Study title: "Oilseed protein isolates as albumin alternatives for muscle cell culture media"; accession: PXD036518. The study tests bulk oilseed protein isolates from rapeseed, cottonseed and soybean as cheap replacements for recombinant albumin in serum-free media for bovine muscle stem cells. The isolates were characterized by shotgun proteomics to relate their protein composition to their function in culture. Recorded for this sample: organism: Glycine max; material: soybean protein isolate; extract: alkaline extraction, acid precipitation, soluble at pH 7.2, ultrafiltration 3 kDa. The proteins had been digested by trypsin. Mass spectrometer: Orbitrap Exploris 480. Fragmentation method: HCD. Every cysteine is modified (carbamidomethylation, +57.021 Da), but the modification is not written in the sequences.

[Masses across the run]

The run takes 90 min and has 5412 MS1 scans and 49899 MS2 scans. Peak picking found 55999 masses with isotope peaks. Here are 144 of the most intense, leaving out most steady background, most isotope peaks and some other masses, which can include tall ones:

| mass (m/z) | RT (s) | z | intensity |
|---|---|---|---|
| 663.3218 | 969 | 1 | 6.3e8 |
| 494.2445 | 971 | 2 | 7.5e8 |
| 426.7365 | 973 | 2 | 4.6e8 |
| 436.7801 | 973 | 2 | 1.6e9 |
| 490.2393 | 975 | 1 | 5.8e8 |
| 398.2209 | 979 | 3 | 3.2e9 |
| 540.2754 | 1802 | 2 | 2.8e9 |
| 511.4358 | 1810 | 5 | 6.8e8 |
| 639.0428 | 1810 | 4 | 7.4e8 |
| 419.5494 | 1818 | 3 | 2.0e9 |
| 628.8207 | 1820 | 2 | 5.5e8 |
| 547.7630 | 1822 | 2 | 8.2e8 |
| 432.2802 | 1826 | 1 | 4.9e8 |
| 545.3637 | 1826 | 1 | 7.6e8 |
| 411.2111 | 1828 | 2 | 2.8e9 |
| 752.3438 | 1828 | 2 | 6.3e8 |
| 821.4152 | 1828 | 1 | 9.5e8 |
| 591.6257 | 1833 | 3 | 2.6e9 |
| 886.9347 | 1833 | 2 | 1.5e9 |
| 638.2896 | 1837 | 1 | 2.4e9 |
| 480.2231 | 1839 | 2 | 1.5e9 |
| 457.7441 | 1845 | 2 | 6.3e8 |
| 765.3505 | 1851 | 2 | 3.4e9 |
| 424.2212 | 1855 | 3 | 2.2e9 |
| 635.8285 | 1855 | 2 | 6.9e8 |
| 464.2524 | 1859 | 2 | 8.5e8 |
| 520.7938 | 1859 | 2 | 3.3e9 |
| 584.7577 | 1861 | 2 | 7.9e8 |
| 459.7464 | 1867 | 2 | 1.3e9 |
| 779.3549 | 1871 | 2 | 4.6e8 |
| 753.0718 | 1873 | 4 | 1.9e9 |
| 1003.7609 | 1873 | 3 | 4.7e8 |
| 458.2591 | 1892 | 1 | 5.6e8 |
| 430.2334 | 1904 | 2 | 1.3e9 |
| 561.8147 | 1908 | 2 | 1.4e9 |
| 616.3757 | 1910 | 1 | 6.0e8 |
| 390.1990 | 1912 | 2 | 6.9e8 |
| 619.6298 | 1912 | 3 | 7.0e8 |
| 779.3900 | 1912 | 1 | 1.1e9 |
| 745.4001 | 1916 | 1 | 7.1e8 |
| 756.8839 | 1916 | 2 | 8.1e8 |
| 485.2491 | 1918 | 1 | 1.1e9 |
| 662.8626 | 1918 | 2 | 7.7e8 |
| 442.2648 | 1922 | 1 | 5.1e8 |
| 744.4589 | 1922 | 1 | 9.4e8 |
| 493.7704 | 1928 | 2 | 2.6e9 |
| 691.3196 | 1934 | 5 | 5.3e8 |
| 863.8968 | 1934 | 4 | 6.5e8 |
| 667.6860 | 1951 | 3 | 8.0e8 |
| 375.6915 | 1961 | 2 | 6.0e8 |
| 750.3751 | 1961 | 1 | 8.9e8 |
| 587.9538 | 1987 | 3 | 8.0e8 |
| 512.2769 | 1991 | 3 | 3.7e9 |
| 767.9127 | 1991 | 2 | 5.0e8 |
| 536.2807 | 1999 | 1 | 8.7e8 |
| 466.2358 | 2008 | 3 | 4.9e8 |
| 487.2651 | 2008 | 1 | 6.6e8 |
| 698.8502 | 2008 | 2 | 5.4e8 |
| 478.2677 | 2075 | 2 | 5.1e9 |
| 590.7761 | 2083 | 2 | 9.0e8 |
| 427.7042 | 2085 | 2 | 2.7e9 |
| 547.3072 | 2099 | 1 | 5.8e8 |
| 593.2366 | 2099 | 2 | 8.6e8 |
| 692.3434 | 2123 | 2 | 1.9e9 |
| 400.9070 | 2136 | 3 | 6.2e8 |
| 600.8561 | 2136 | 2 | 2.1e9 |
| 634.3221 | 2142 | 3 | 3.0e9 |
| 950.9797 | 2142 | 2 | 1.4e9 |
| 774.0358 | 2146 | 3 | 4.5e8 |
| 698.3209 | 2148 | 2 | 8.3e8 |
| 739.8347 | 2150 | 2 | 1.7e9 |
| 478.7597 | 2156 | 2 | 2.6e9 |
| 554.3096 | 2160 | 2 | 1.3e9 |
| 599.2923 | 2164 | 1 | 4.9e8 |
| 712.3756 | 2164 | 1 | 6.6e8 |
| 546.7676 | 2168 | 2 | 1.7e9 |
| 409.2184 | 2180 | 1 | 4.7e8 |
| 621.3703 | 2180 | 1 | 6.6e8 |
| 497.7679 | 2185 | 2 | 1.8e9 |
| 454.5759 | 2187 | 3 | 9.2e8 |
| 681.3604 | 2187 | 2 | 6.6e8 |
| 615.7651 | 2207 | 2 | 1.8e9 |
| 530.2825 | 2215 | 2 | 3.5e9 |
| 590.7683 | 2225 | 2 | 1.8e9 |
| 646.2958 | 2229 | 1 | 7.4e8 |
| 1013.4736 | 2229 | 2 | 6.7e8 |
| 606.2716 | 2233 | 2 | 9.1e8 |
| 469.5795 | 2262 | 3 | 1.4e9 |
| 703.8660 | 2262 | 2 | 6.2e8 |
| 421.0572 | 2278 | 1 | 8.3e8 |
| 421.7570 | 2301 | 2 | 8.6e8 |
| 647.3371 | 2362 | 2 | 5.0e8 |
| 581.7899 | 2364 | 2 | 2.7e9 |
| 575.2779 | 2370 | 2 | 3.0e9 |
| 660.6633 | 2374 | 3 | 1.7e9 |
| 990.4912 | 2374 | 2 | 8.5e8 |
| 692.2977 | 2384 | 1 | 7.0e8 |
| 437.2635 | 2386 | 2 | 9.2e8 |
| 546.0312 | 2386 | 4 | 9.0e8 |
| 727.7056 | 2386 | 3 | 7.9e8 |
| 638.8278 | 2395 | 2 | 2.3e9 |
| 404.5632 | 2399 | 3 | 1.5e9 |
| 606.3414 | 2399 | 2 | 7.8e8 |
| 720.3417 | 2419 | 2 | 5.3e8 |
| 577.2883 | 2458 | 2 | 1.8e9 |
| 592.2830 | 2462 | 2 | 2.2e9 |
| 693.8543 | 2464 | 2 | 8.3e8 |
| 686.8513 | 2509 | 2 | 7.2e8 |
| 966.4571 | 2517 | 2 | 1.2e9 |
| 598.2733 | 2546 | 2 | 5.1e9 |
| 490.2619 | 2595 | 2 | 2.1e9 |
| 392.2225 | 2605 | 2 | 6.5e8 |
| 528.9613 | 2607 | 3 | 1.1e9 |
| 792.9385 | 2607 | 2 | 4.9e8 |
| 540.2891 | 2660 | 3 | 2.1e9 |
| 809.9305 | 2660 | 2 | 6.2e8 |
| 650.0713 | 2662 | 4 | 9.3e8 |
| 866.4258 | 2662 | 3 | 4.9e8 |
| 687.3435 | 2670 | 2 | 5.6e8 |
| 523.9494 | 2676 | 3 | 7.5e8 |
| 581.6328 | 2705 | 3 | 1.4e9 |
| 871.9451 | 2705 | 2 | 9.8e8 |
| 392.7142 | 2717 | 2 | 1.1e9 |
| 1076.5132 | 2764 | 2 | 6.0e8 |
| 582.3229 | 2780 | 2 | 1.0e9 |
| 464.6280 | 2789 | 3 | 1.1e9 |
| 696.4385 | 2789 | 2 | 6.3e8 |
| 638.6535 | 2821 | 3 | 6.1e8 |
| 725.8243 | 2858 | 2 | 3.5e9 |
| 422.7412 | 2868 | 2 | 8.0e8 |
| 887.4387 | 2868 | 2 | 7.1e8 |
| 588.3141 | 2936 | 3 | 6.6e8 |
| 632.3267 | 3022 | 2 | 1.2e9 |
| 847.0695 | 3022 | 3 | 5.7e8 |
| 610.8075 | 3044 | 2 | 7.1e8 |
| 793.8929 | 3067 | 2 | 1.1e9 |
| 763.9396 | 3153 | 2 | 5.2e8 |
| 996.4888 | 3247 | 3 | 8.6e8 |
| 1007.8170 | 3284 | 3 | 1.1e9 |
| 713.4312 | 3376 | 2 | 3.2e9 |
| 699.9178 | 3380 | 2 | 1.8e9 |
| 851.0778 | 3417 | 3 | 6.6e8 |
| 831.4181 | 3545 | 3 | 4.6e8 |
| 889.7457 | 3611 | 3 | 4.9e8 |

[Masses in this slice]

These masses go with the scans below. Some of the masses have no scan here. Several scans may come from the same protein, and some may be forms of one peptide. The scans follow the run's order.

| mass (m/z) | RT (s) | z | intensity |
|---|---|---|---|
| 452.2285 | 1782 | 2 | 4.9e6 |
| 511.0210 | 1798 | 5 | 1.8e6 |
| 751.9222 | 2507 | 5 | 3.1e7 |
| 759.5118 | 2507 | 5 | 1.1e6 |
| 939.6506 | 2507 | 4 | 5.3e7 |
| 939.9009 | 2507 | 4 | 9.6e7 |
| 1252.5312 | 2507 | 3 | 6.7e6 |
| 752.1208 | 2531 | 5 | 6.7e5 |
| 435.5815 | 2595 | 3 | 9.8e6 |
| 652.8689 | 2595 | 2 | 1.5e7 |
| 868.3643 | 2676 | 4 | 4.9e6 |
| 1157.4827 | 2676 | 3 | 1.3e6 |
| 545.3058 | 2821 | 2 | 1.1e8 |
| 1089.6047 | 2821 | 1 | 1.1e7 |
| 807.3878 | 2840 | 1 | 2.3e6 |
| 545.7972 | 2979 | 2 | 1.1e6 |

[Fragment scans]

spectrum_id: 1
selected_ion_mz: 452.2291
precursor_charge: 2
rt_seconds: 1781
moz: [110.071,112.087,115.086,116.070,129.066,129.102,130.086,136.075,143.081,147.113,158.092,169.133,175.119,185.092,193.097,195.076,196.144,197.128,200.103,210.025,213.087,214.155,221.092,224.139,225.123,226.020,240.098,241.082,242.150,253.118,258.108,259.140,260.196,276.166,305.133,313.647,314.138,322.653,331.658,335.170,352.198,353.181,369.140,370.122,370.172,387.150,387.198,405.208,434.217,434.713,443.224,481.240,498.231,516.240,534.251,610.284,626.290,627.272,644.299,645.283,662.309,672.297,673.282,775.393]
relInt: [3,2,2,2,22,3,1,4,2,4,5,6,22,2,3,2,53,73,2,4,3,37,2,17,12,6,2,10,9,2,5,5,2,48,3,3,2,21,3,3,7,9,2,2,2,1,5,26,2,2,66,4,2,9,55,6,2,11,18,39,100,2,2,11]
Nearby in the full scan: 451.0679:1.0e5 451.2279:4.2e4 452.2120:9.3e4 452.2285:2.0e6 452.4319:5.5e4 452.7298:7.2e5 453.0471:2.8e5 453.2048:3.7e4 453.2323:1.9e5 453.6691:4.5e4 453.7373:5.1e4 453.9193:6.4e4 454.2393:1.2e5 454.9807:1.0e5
Top hit: QIQEETR
Certainty: almost certain
Identified fragments: 175.119 = y1, 276.166 = y2, 405.208 = y3, 534.251 = y4, 662.309 = y5, 331.658 = y5 2+, 775.393 = y6, 242.150 = b2, 158.092 = y1-NH3, 259.140 = y2-NH3, 387.198 = y3-H2O, 516.240 = y4-H2O, 644.299 = y5-H2O, 645.283 = y5-NH3, 322.653 = y5-H2O 2+, 224.139 = b2-H2O, 225.123 = b2-NH3, 352.198 = b3-H2O, 353.181 = b3-NH3, 481.240 = b4-H2O, 610.284 = b5-H2O, 214.155 = a2, 443.224 = parent-H2O 2+, 240.098 = internal QE-H2O, 258.108 = internal QE, 369.140 = internal QEE-H2O, 387.150 = internal QEE, 112.087 = imm(R-NH3)

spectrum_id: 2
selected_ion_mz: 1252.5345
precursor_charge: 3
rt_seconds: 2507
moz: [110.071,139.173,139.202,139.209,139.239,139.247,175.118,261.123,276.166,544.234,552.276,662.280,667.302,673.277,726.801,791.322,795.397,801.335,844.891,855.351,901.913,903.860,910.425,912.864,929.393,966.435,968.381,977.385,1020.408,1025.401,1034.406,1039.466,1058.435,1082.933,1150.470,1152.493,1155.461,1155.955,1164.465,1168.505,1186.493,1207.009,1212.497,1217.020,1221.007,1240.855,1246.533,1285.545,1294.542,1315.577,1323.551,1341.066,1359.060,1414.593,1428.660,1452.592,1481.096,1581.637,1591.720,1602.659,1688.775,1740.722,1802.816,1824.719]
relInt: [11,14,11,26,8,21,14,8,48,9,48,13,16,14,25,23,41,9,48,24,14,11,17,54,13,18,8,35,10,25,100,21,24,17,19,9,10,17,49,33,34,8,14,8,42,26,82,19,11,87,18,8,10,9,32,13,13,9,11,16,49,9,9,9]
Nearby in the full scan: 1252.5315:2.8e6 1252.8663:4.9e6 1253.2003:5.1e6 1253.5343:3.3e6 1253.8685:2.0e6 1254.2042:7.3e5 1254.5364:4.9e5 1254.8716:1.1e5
Top hit: EREEEQQEQHEEQDENPYIFEEDKDFETR
Certainty: almost certain
Identified fragments: 175.118 = y1, 276.166 = y2, 552.276 = y4, 667.302 = y5, 795.397 = y6, 910.425 = y7, 1039.466 = y8, 1168.505 = y9, 1315.577 = y10, 1428.660 = y11, 1591.720 = y12, 1688.775 = y13, 844.891 = y13 2+, 1802.816 = y14, 901.913 = y14 2+, 966.435 = y15 2+, 1152.493 = y18 2+, 1217.020 = y19 2+, 1285.545 = y20 2+, 544.234 = b4, 673.277 = b5, 801.335 = b6, 929.393 = b7, 1058.435 = b8, 1186.493 = b9, 1323.551 = b10, 662.280 = b10 2+, 1452.592 = b11, 726.801 = b11 2+, 1581.637 = b12, 791.322 = b12 2+, 855.351 = b13 2+, 1824.719 = b14, 912.864 = b14 2+, 977.385 = b15 2+, 1034.406 = b16 2+, 1082.933 = b17 2+, 1164.465 = b18 2+, 1221.007 = b19 2+, 1294.542 = b20 2+, 1359.060 = b21 2+, 1481.096 = b23 2+, 1602.659 = b25 2+, 1740.722 = b27 2+, 1341.066 = y21-NH3 2+, 903.860 = b14-H2O 2+, 968.381 = b15-H2O 2+, 1025.401 = b16-H2O 2+, 1155.461 = b18-H2O 2+, 1155.955 = b18-NH3 2+, 1212.497 = b19-NH3 2+, 1246.533 = parent-H2O 3+, 261.123 = internal PY, 110.071 = imm(H)

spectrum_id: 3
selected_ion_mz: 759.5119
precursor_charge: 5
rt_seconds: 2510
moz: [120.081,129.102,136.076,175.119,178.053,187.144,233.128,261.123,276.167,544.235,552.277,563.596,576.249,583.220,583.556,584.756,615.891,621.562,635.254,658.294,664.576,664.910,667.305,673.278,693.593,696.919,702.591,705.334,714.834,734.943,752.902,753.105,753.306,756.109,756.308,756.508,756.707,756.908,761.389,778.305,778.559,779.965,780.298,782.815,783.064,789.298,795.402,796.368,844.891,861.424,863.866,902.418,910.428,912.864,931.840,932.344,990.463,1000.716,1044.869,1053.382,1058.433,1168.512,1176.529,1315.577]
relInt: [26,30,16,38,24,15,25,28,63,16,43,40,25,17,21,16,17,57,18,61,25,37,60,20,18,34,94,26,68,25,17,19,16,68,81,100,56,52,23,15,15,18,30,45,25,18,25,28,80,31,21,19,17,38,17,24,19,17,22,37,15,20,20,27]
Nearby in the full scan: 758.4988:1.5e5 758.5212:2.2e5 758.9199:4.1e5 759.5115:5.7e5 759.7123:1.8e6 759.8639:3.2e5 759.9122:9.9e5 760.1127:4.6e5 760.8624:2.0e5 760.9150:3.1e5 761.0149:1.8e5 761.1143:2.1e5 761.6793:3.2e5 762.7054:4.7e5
Top hit: unidentified

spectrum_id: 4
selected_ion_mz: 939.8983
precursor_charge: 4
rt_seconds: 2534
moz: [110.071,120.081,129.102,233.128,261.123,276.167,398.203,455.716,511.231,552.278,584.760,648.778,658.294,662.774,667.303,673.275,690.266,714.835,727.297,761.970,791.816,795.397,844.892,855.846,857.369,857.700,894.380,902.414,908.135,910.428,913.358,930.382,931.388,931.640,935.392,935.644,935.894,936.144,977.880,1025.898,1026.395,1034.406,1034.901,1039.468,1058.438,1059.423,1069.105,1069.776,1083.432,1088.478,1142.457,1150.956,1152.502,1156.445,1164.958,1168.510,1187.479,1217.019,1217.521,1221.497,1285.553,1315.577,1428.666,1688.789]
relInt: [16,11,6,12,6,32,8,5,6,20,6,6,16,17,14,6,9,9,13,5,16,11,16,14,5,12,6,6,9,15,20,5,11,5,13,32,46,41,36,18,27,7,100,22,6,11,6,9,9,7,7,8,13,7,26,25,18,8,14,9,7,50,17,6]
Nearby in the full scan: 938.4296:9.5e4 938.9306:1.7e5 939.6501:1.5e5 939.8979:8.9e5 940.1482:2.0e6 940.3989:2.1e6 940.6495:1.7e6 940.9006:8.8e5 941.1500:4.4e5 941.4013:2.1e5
Against scan 2, the neutral mass is about 0.98 Da heavier. The peaks in common include scan 2's y9, y10, y11, y13, y13 2+, y18 2+, y19 2+ and y20 2+. Moved by the same mass, divided by the ion's charge: that scan's b7 to 930.382, b8 to 1059.423, b9 to 1187.479, b10 2+ to 662.774, b11 2+ to 727.297.
Top hit: EREEEQQ[+0.9840]EQHEEQDENPYIFEEDKDFETR
Certainty: about even
Alternative assignments: EREEEQ[+0.9840]QEQHEEQDENPYIFEEDKDFETR - about even
Identified fragments (top candidate): 276.167 = y2, 552.278 = y4, 667.303 = y5, 795.397 = y6, 398.203 = y6 2+, 910.428 = y7, 455.716 = y7 2+, 1039.468 = y8, 1168.510 = y9, 584.760 = y9 2+, 1315.577 = y10, 658.294 = y10 2+, 1428.666 = y11, 714.835 = y11 2+, 1688.789 = y13, 844.892 = y13 2+, 1152.502 = y18 2+, 1217.019 = y19 2+, 1285.553 = y20 2+, 857.369 = y20 3+, 673.275 = b5, 930.382 = b7, 1059.423 = b8, 1187.479 = b9, 662.774 = b10 2+, 727.297 = b11 2+, 791.816 = b12 2+, 855.846 = b13 2+, 913.358 = b14 2+, 977.880 = b15 2+, 1034.901 = b16 2+, 690.266 = b16 3+, 1083.432 = b17 2+, 1164.958 = b18 2+, 1221.497 = b19 2+, 1069.105 = b25 3+, 511.231 = y8-H2O 2+, 1025.898 = b16-H2O 2+, 1026.395 = b16-NH3 2+, 1156.445 = b18-NH3 2+, 935.392 = parent-H2O 4+, 935.644 = parent-NH3 4+, 233.128 = internal PY-CO, 261.123 = internal PY, 110.071 = imm(H), 120.081 = imm(F), 857.700 = y20 3+ isotope, 935.894 = parent-NH3 4+ isotope, 936.144 = parent-NH3 4+ 2nd isotope, 1217.521 = y19 2+ isotope

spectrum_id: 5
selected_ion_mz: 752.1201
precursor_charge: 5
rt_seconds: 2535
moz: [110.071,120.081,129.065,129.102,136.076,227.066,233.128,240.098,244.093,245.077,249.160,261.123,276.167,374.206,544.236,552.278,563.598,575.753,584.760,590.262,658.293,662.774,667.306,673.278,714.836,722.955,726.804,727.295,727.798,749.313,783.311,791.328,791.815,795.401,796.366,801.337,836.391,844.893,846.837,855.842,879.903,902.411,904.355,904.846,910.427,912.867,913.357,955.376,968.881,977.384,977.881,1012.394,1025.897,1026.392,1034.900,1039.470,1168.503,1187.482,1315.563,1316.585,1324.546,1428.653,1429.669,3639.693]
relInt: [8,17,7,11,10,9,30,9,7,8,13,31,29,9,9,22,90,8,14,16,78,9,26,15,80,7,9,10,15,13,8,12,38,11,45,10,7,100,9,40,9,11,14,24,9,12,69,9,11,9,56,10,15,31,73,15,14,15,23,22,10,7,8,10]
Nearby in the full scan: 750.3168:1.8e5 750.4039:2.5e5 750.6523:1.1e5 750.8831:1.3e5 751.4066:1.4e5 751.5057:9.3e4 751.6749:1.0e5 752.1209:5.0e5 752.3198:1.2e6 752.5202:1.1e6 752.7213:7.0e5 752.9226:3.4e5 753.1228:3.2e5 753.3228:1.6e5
Relative to scan 2, the neutral mass is about 0.98 Da heavier. Recurring here: scan 2's y4, y5, y6, y7, y8, y9, y11 and y13 2+. Moved by the same mass, divided by the ion's charge: scan 2's b9 to 1187.482, b10 to 1324.546, b10 2+ to 662.774, b11 2+ to 727.295, b12 2+ to 791.815.
Top hit: EREEEQQEQ[+0.9840]HEEQDENPYIFEEDKDFETR
Certainty: about even
Alternative assignments: EREEEQQ[+0.9840]EQHEEQDENPYIFEEDKDFETR - about even
Identified fragments (top candidate): 276.167 = y2, 552.278 = y4, 667.306 = y5, 795.401 = y6, 910.427 = y7, 1039.470 = y8, 1168.503 = y9, 584.760 = y9 2+, 658.293 = y10 2+, 1428.653 = y11, 714.836 = y11 2+, 796.366 = y12 2+, 844.893 = y13 2+, 563.598 = y13 3+, 544.236 = b4, 673.278 = b5, 801.337 = b6, 1187.482 = b9, 1324.546 = b10, 662.774 = b10 2+, 727.295 = b11 2+, 791.815 = b12 2+, 855.842 = b13 2+, 913.357 = b14 2+, 977.881 = b15 2+, 1034.900 = b16 2+, 575.753 = y9-H2O 2+, 846.837 = b13-H2O 2+, 904.355 = b14-H2O 2+, 904.846 = b14-NH3 2+, 968.881 = b15-H2O 2+, 1025.897 = b16-H2O 2+, 1026.392 = b16-NH3 2+, 227.066 = internal DE-H2O, 233.128 = internal PY-CO, 244.093 = internal QD, 245.077 = internal DE, 261.123 = internal PY, 374.206 = internal PYI, 110.071 = imm(H), 120.081 = imm(F), 136.076 = imm(Y), 727.798 = b11 2+ isotope

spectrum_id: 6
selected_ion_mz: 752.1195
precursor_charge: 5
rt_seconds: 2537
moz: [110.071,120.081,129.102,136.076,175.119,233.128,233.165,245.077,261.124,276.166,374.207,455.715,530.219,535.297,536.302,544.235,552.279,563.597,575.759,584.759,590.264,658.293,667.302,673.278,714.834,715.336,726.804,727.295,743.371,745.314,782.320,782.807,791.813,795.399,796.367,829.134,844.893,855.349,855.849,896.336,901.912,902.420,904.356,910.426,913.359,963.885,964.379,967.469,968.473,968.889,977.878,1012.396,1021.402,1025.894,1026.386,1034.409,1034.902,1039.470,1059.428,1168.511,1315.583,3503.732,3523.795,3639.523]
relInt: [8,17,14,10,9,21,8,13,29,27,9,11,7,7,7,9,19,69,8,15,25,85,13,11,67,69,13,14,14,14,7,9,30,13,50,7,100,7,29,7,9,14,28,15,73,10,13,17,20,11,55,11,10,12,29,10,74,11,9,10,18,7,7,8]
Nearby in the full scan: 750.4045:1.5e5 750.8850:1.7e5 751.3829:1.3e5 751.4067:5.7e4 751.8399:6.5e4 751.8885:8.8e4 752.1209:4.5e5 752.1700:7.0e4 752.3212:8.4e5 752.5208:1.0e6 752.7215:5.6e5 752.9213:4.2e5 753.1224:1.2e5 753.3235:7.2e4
Against scan 2, this peptide measures about 0.98 Da heavier. Recurring here: that scan's y5, y6, y7, y8, y9, y10, y13 2+ and y14 2+. Shifted by that mass, divided by the ion's charge: scan 2's b8 to 1059.428, b11 2+ to 727.295, b12 2+ to 791.813, b13 2+ to 855.849, b14 2+ to 913.359.
Top hit: EREEEQQ[+0.9840]EQHEEQDENPYIFEEDKDFETR
Certainty: about even
Alternative assignments: EREEEQ[+0.9840]QEQHEEQDENPYIFEEDKDFETR - about even
Identified fragments (top candidate): 175.119 = y1, 276.166 = y2, 552.279 = y4, 667.302 = y5, 795.399 = y6, 910.426 = y7, 455.715 = y7 2+, 1039.470 = y8, 1168.511 = y9, 584.759 = y9 2+, 1315.583 = y10, 658.293 = y10 2+, 714.834 = y11 2+, 796.367 = y12 2+, 844.893 = y13 2+, 563.597 = y13 3+, 901.912 = y14 2+, 544.235 = b4, 673.278 = b5, 1059.428 = b8, 530.219 = b8 2+, 727.295 = b11 2+, 791.813 = b12 2+, 855.849 = b13 2+, 913.359 = b14 2+, 977.878 = b15 2+, 1034.902 = b16 2+, 575.759 = y9-H2O 2+, 782.807 = b12-H2O 2+, 904.356 = b14-H2O 2+, 1025.894 = b16-H2O 2+, 1026.386 = b16-NH3 2+, 233.128 = internal PY-CO, 245.077 = internal DE, 261.124 = internal PY, 374.207 = internal PYI, 110.071 = imm(H), 120.081 = imm(F), 136.076 = imm(Y), 715.336 = y11 2+ isotope, 902.420 = y14 2+ isotope

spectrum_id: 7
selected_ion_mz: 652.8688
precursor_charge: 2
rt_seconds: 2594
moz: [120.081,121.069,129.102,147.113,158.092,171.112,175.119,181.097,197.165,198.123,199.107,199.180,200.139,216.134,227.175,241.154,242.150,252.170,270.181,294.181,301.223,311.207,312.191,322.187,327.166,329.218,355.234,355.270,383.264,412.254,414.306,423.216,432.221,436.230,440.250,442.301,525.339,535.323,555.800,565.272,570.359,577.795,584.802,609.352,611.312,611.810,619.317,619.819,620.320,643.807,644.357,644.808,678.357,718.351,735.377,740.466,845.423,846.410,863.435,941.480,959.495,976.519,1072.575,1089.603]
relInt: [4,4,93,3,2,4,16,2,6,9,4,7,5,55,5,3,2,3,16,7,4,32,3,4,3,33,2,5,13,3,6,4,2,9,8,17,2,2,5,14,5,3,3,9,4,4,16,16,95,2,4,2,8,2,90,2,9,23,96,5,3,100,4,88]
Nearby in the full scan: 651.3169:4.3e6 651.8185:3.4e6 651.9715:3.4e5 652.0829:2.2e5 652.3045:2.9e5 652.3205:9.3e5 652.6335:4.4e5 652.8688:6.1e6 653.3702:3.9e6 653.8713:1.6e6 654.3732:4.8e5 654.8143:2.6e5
Top hit: SKLLQGIENFR
Certainty: almost certain
Identified fragments: 175.119 = y1, 322.187 = y2, 436.230 = y3, 565.272 = y4, 678.357 = y5, 735.377 = y6, 863.435 = y7, 432.221 = y7 2+, 976.519 = y8, 1089.603 = y9, 609.352 = y10 2+, 216.134 = b2, 329.218 = b3, 442.301 = b4, 570.359 = b5, 740.466 = b7, 158.092 = y1-NH3, 718.351 = y6-NH3, 845.423 = y7-H2O, 846.410 = y7-NH3, 423.216 = y7-H2O 2+, 959.495 = y8-NH3, 1072.575 = y9-NH3, 198.123 = b2-H2O, 199.107 = b2-NH3, 311.207 = b3-H2O, 312.191 = b3-NH3, 301.223 = a3, 414.306 = a4, 644.357 = parent-NH3 2+, 171.112 = internal GI, 199.180 = internal LL-CO, 227.175 = internal LL, 242.150 = internal LQ, 355.234 = internal LLQ, 355.270 = internal KLL, 412.254 = internal LLQG, 120.081 = imm(F)

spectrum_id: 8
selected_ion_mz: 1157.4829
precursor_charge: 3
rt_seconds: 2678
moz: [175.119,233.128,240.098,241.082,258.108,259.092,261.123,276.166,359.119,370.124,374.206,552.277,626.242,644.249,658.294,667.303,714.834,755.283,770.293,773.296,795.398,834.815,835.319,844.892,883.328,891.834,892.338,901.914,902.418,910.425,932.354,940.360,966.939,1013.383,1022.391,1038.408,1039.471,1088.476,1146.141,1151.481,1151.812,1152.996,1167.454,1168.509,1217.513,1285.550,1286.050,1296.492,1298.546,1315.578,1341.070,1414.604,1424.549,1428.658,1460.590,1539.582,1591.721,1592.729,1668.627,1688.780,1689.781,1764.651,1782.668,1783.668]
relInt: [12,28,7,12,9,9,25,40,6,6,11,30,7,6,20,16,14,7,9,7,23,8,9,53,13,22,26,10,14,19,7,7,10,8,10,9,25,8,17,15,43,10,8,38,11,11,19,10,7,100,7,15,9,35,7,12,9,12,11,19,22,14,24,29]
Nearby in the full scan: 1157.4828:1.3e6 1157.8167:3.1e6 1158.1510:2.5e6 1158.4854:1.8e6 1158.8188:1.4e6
Compared with scan 2, this peptide measures about 285.15 Da lighter. The peaks in common include that scan's y9, y10, y11, y12, y13, y13 2+, y14 2+ and y20 2+. Shifted by that mass: that scan's b7 to 644.249 (b5 here), b8 to 773.296 (b6 here), b10 to 1038.408 (b8 here), b11 to 1167.454 (b9 here), b12 to 1296.492 (b10 here).
Top hit: EEEQQEQHEEQDENPYIFEEDKDFETR
Certainty: almost certain
Identified fragments: 175.119 = y1, 276.166 = y2, 552.277 = y4, 667.303 = y5, 795.398 = y6, 910.425 = y7, 1039.471 = y8, 1168.509 = y9, 1315.578 = y10, 658.294 = y10 2+, 1428.658 = y11, 714.834 = y11 2+, 1591.721 = y12, 1688.780 = y13, 844.892 = y13 2+, 901.914 = y14 2+, 1285.550 = y20 2+, 259.092 = b2, 644.249 = b5, 773.296 = b6, 1038.408 = b8, 1167.454 = b9, 1296.492 = b10, 1424.549 = b11, 1539.582 = b12, 770.293 = b12 2+, 1668.627 = b13, 834.815 = b13 2+, 1782.668 = b14, 891.834 = b14 2+, 940.360 = b15 2+, 1298.546 = y10-NH3, 1341.070 = y21-NH3 2+, 241.082 = b2-H2O, 370.124 = b3-H2O, 626.242 = b5-H2O, 755.283 = b6-H2O, 1764.651 = b14-H2O, 1013.383 = b16-NH3 2+, 1151.481 = parent-H2O 3+, 1151.812 = parent-NH3 3+, 233.128 = internal PY-CO, 240.098 = internal EQ-H2O, 258.108 = internal EQ, 261.123 = internal PY, 359.119 = internal DEN, 374.206 = internal PYI, 835.319 = b13 2+ isotope, 892.338 = b14 2+ isotope, 902.418 = y14 2+ isotope, 1286.050 = y20 2+ isotope, 1592.729 = y12 isotope, 1689.781 = y13 isotope, 1783.668 = b14 isotope

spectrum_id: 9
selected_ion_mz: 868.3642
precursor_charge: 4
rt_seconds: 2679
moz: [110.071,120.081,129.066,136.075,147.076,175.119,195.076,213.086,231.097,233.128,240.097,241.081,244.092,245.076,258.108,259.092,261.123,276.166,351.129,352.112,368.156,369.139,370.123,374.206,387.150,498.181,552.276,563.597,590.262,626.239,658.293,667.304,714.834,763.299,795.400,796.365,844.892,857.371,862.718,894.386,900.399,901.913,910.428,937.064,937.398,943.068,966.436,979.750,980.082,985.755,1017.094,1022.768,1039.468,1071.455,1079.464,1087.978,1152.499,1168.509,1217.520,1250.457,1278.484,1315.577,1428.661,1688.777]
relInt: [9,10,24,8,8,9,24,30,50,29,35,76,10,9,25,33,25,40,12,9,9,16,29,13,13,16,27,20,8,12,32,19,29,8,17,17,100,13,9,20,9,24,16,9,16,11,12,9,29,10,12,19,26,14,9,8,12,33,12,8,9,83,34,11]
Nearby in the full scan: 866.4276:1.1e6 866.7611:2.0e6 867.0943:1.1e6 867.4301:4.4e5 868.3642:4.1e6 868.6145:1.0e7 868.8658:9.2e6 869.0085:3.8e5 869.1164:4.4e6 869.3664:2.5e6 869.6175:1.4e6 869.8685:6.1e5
The same neutral mass as scan 8, in a different charge state and at about the same time. The peaks in common include that scan's y9, y10, y10 2+, y11, y11 2+, y13, y13 2+ and y14 2+.
Top hit: EEEQQEQHEEQDENPYIFEEDKDFETR
Certainty: almost certain
Identified fragments: 175.119 = y1, 276.166 = y2, 552.276 = y4, 667.304 = y5, 795.400 = y6, 910.428 = y7, 1039.468 = y8, 1168.509 = y9, 1315.577 = y10, 658.293 = y10 2+, 1428.661 = y11, 714.834 = y11 2+, 796.365 = y12 2+, 1688.777 = y13, 844.892 = y13 2+, 563.597 = y13 3+, 901.913 = y14 2+, 966.436 = y15 2+, 1087.978 = y17 2+, 1152.499 = y18 2+, 857.371 = y20 3+, 943.068 = y22 3+, 985.755 = y23 3+, 1071.455 = y25 3+, 259.092 = b2, 1079.464 = y17-NH3 2+, 241.081 = b2-H2O, 370.123 = b3-H2O, 498.181 = b4-H2O, 626.239 = b5-H2O, 1278.484 = b10-H2O, 231.097 = a2, 233.128 = internal PY-CO, 240.097 = internal EQ-H2O, 244.092 = internal QD, 245.076 = internal DE, 258.108 = internal EQ, 261.123 = internal PY, 369.139 = internal EEQ-H2O, 374.206 = internal PYI, 387.150 = internal EEQ, 110.071 = imm(H), 120.081 = imm(F), 136.075 = imm(Y)

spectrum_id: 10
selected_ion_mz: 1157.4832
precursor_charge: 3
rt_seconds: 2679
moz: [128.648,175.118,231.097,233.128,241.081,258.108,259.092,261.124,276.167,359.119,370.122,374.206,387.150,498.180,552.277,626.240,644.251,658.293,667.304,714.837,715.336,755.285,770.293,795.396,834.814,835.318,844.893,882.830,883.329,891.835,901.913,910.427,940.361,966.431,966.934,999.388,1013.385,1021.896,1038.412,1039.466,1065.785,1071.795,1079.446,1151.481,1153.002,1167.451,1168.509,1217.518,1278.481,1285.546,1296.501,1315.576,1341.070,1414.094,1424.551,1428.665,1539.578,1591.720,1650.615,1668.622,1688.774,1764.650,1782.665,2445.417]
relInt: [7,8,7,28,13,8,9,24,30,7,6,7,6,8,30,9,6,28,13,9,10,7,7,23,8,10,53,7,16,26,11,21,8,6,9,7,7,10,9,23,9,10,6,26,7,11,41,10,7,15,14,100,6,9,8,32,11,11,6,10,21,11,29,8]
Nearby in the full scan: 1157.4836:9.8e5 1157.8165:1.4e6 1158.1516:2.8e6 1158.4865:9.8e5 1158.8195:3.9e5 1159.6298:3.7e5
Same neutral mass as scan 9, at another charge and at about the same time. Recurring here: that scan's y10, y10 2+, y11, y11 2+, y13, y13 2+, y14 2+ and y15 2+.
Top hit: EEEQQEQHEEQDENPYIFEEDKDFETR
Certainty: almost certain
Identified fragments: 175.118 = y1, 276.167 = y2, 552.277 = y4, 667.304 = y5, 795.396 = y6, 910.427 = y7, 1039.466 = y8, 1168.509 = y9, 1315.576 = y10, 658.293 = y10 2+, 1428.665 = y11, 714.837 = y11 2+, 1591.720 = y12, 1688.774 = y13, 844.893 = y13 2+, 901.913 = y14 2+, 966.431 = y15 2+, 1285.546 = y20 2+, 1414.094 = y22 2+, 259.092 = b2, 644.251 = b5, 1038.412 = b8, 1167.451 = b9, 1296.501 = b10, 1424.551 = b11, 1539.578 = b12, 770.293 = b12 2+, 1668.622 = b13, 834.814 = b13 2+, 1782.665 = b14, 891.835 = b14 2+, 940.361 = b15 2+, 1021.896 = b16 2+, 1341.070 = y21-NH3 2+, 241.081 = b2-H2O, 370.122 = b3-H2O, 498.180 = b4-H2O, 626.240 = b5-H2O, 755.285 = b6-H2O, 1278.481 = b10-H2O, 1650.615 = b13-H2O, 1764.650 = b14-H2O, 882.830 = b14-H2O 2+, 1013.385 = b16-NH3 2+, 231.097 = a2, 1151.481 = parent-H2O 3+, 233.128 = internal PY-CO, 258.108 = internal EQ, 261.124 = internal PY, 359.119 = internal DEN, 374.206 = internal PYI, 387.150 = internal EEQ, 715.336 = y11 2+ isotope, 835.318 = b13 2+ isotope, 966.934 = y15 2+ isotope

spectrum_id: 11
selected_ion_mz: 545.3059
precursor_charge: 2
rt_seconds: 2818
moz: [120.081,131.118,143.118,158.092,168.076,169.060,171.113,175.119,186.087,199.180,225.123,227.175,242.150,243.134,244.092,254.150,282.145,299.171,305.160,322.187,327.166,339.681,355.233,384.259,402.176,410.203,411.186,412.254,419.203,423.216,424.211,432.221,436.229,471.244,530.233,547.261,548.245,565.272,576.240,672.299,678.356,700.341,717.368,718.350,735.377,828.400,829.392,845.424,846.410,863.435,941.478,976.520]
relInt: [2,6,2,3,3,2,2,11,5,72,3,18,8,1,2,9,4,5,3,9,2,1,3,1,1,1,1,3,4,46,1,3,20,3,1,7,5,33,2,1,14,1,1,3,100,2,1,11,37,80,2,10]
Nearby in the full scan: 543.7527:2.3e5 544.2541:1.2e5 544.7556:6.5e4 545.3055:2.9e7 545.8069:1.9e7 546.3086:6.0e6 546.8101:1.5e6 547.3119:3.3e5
Relative to scan 7, the neutral mass is about 215.13 Da lighter. The peaks in common include that scan's y2, y3, y4, y5, y6, y7, y7 2+ and y8. Shifted by that mass: scan 7's b4 to 227.175 (b2 here), b5 to 355.233 (b3 here).
Top hit: LLQGIENFR
Certainty: almost certain
Identified fragments: 175.119 = y1, 322.187 = y2, 436.229 = y3, 565.272 = y4, 678.356 = y5, 339.681 = y5 2+, 735.377 = y6, 863.435 = y7, 432.221 = y7 2+, 976.520 = y8, 227.175 = b2, 355.233 = b3, 412.254 = b4, 158.092 = y1-NH3, 305.160 = y2-NH3, 419.203 = y3-NH3, 547.261 = y4-H2O, 548.245 = y4-NH3, 717.368 = y6-H2O, 718.350 = y6-NH3, 845.424 = y7-H2O, 846.410 = y7-NH3, 423.216 = y7-H2O 2+, 199.180 = a2, 384.259 = a4, 143.118 = internal GI-CO, 171.113 = internal GI, 186.087 = internal QG, 225.123 = internal IE-H2O, 242.150 = internal LQ, 243.134 = internal IE, 244.092 = internal EN, 299.171 = internal LQG, 120.081 = imm(F)

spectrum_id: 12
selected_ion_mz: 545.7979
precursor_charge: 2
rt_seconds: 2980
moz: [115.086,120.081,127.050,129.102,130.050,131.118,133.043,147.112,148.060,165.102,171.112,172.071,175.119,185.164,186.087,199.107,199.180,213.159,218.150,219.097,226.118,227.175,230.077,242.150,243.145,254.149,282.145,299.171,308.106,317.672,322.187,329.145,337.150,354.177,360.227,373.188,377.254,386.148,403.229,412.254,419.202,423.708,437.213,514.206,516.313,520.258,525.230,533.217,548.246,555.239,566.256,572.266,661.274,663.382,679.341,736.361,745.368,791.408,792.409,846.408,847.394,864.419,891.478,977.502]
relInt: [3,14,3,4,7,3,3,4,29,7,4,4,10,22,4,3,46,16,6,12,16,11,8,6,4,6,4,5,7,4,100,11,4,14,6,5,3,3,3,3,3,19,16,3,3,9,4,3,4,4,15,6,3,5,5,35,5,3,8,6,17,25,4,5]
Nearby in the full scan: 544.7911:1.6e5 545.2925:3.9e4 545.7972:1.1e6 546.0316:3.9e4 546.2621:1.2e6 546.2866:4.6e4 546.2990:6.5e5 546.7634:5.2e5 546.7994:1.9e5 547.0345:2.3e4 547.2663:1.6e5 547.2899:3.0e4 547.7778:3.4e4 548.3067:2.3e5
Compared with scan 11, the neutral mass is about 0.98 Da heavier. Shared peaks include that scan's b2, b4, y1 and y2. Shifted by that mass: that scan's y3 to 437.213, y4 to 566.256, y5 to 679.341, y6 to 736.361, y7 to 864.419.
Top hit: LLQGIEN[+0.9840]FR
Certainty: almost certain
Identified fragments: 175.119 = y1, 322.187 = y2, 437.213 = y3, 566.256 = y4, 679.341 = y5, 736.361 = y6, 864.419 = y7, 977.502 = y8, 227.175 = b2, 412.254 = b4, 419.202 = y3-H2O, 548.246 = y4-H2O, 846.408 = y7-H2O, 847.394 = y7-NH3, 423.708 = y7-H2O 2+, 199.180 = a2, 171.112 = internal GI, 186.087 = internal QG, 242.150 = internal LQ, 299.171 = internal LQG, 120.081 = imm(F)

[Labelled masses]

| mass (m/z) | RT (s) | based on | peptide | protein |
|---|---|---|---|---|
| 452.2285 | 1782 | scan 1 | QIQEETR | SBP |
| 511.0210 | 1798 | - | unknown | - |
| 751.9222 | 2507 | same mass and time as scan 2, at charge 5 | EREEEQQEQHEEQDENPYIFEEDKDFETR | SBP |
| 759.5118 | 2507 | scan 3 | unknown | - |
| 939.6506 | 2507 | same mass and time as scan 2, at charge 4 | EREEEQQEQHEEQDENPYIFEEDKDFETR | SBP |
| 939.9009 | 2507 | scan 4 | EREEEQQ[+0.9840]EQHEEQDENPYIFEEDKDFETR (site uncertain) | SBP |
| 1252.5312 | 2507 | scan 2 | EREEEQQEQHEEQDENPYIFEEDKDFETR | SBP |
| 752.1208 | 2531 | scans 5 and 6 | EREEEQQEQ[+0.9840]HEEQDENPYIFEEDKDFETR (site uncertain) | SBP |
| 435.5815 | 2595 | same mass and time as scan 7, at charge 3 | SKLLQGIENFR | SBP |
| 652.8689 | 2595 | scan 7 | SKLLQGIENFR | SBP |
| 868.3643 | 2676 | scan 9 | EEEQQEQHEEQDENPYIFEEDKDFETR | SBP |
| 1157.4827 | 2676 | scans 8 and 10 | EEEQQEQHEEQDENPYIFEEDKDFETR | SBP |
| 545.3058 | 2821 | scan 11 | LLQGIENFR | SBP |
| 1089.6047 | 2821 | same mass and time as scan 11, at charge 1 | LLQGIENFR | SBP |
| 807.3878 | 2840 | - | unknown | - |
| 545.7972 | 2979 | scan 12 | LLQGIEN[+0.9840]FR | SBP |

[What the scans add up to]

- Scans 1, 2, 4, 5, 6, 7, 8, 9, 10, 11 and 12: 5 peptides of Sucrose-binding protein (SBP, Q04672). These scans cover residues 78-84, 93-121 and 139-149 of its 524 residues.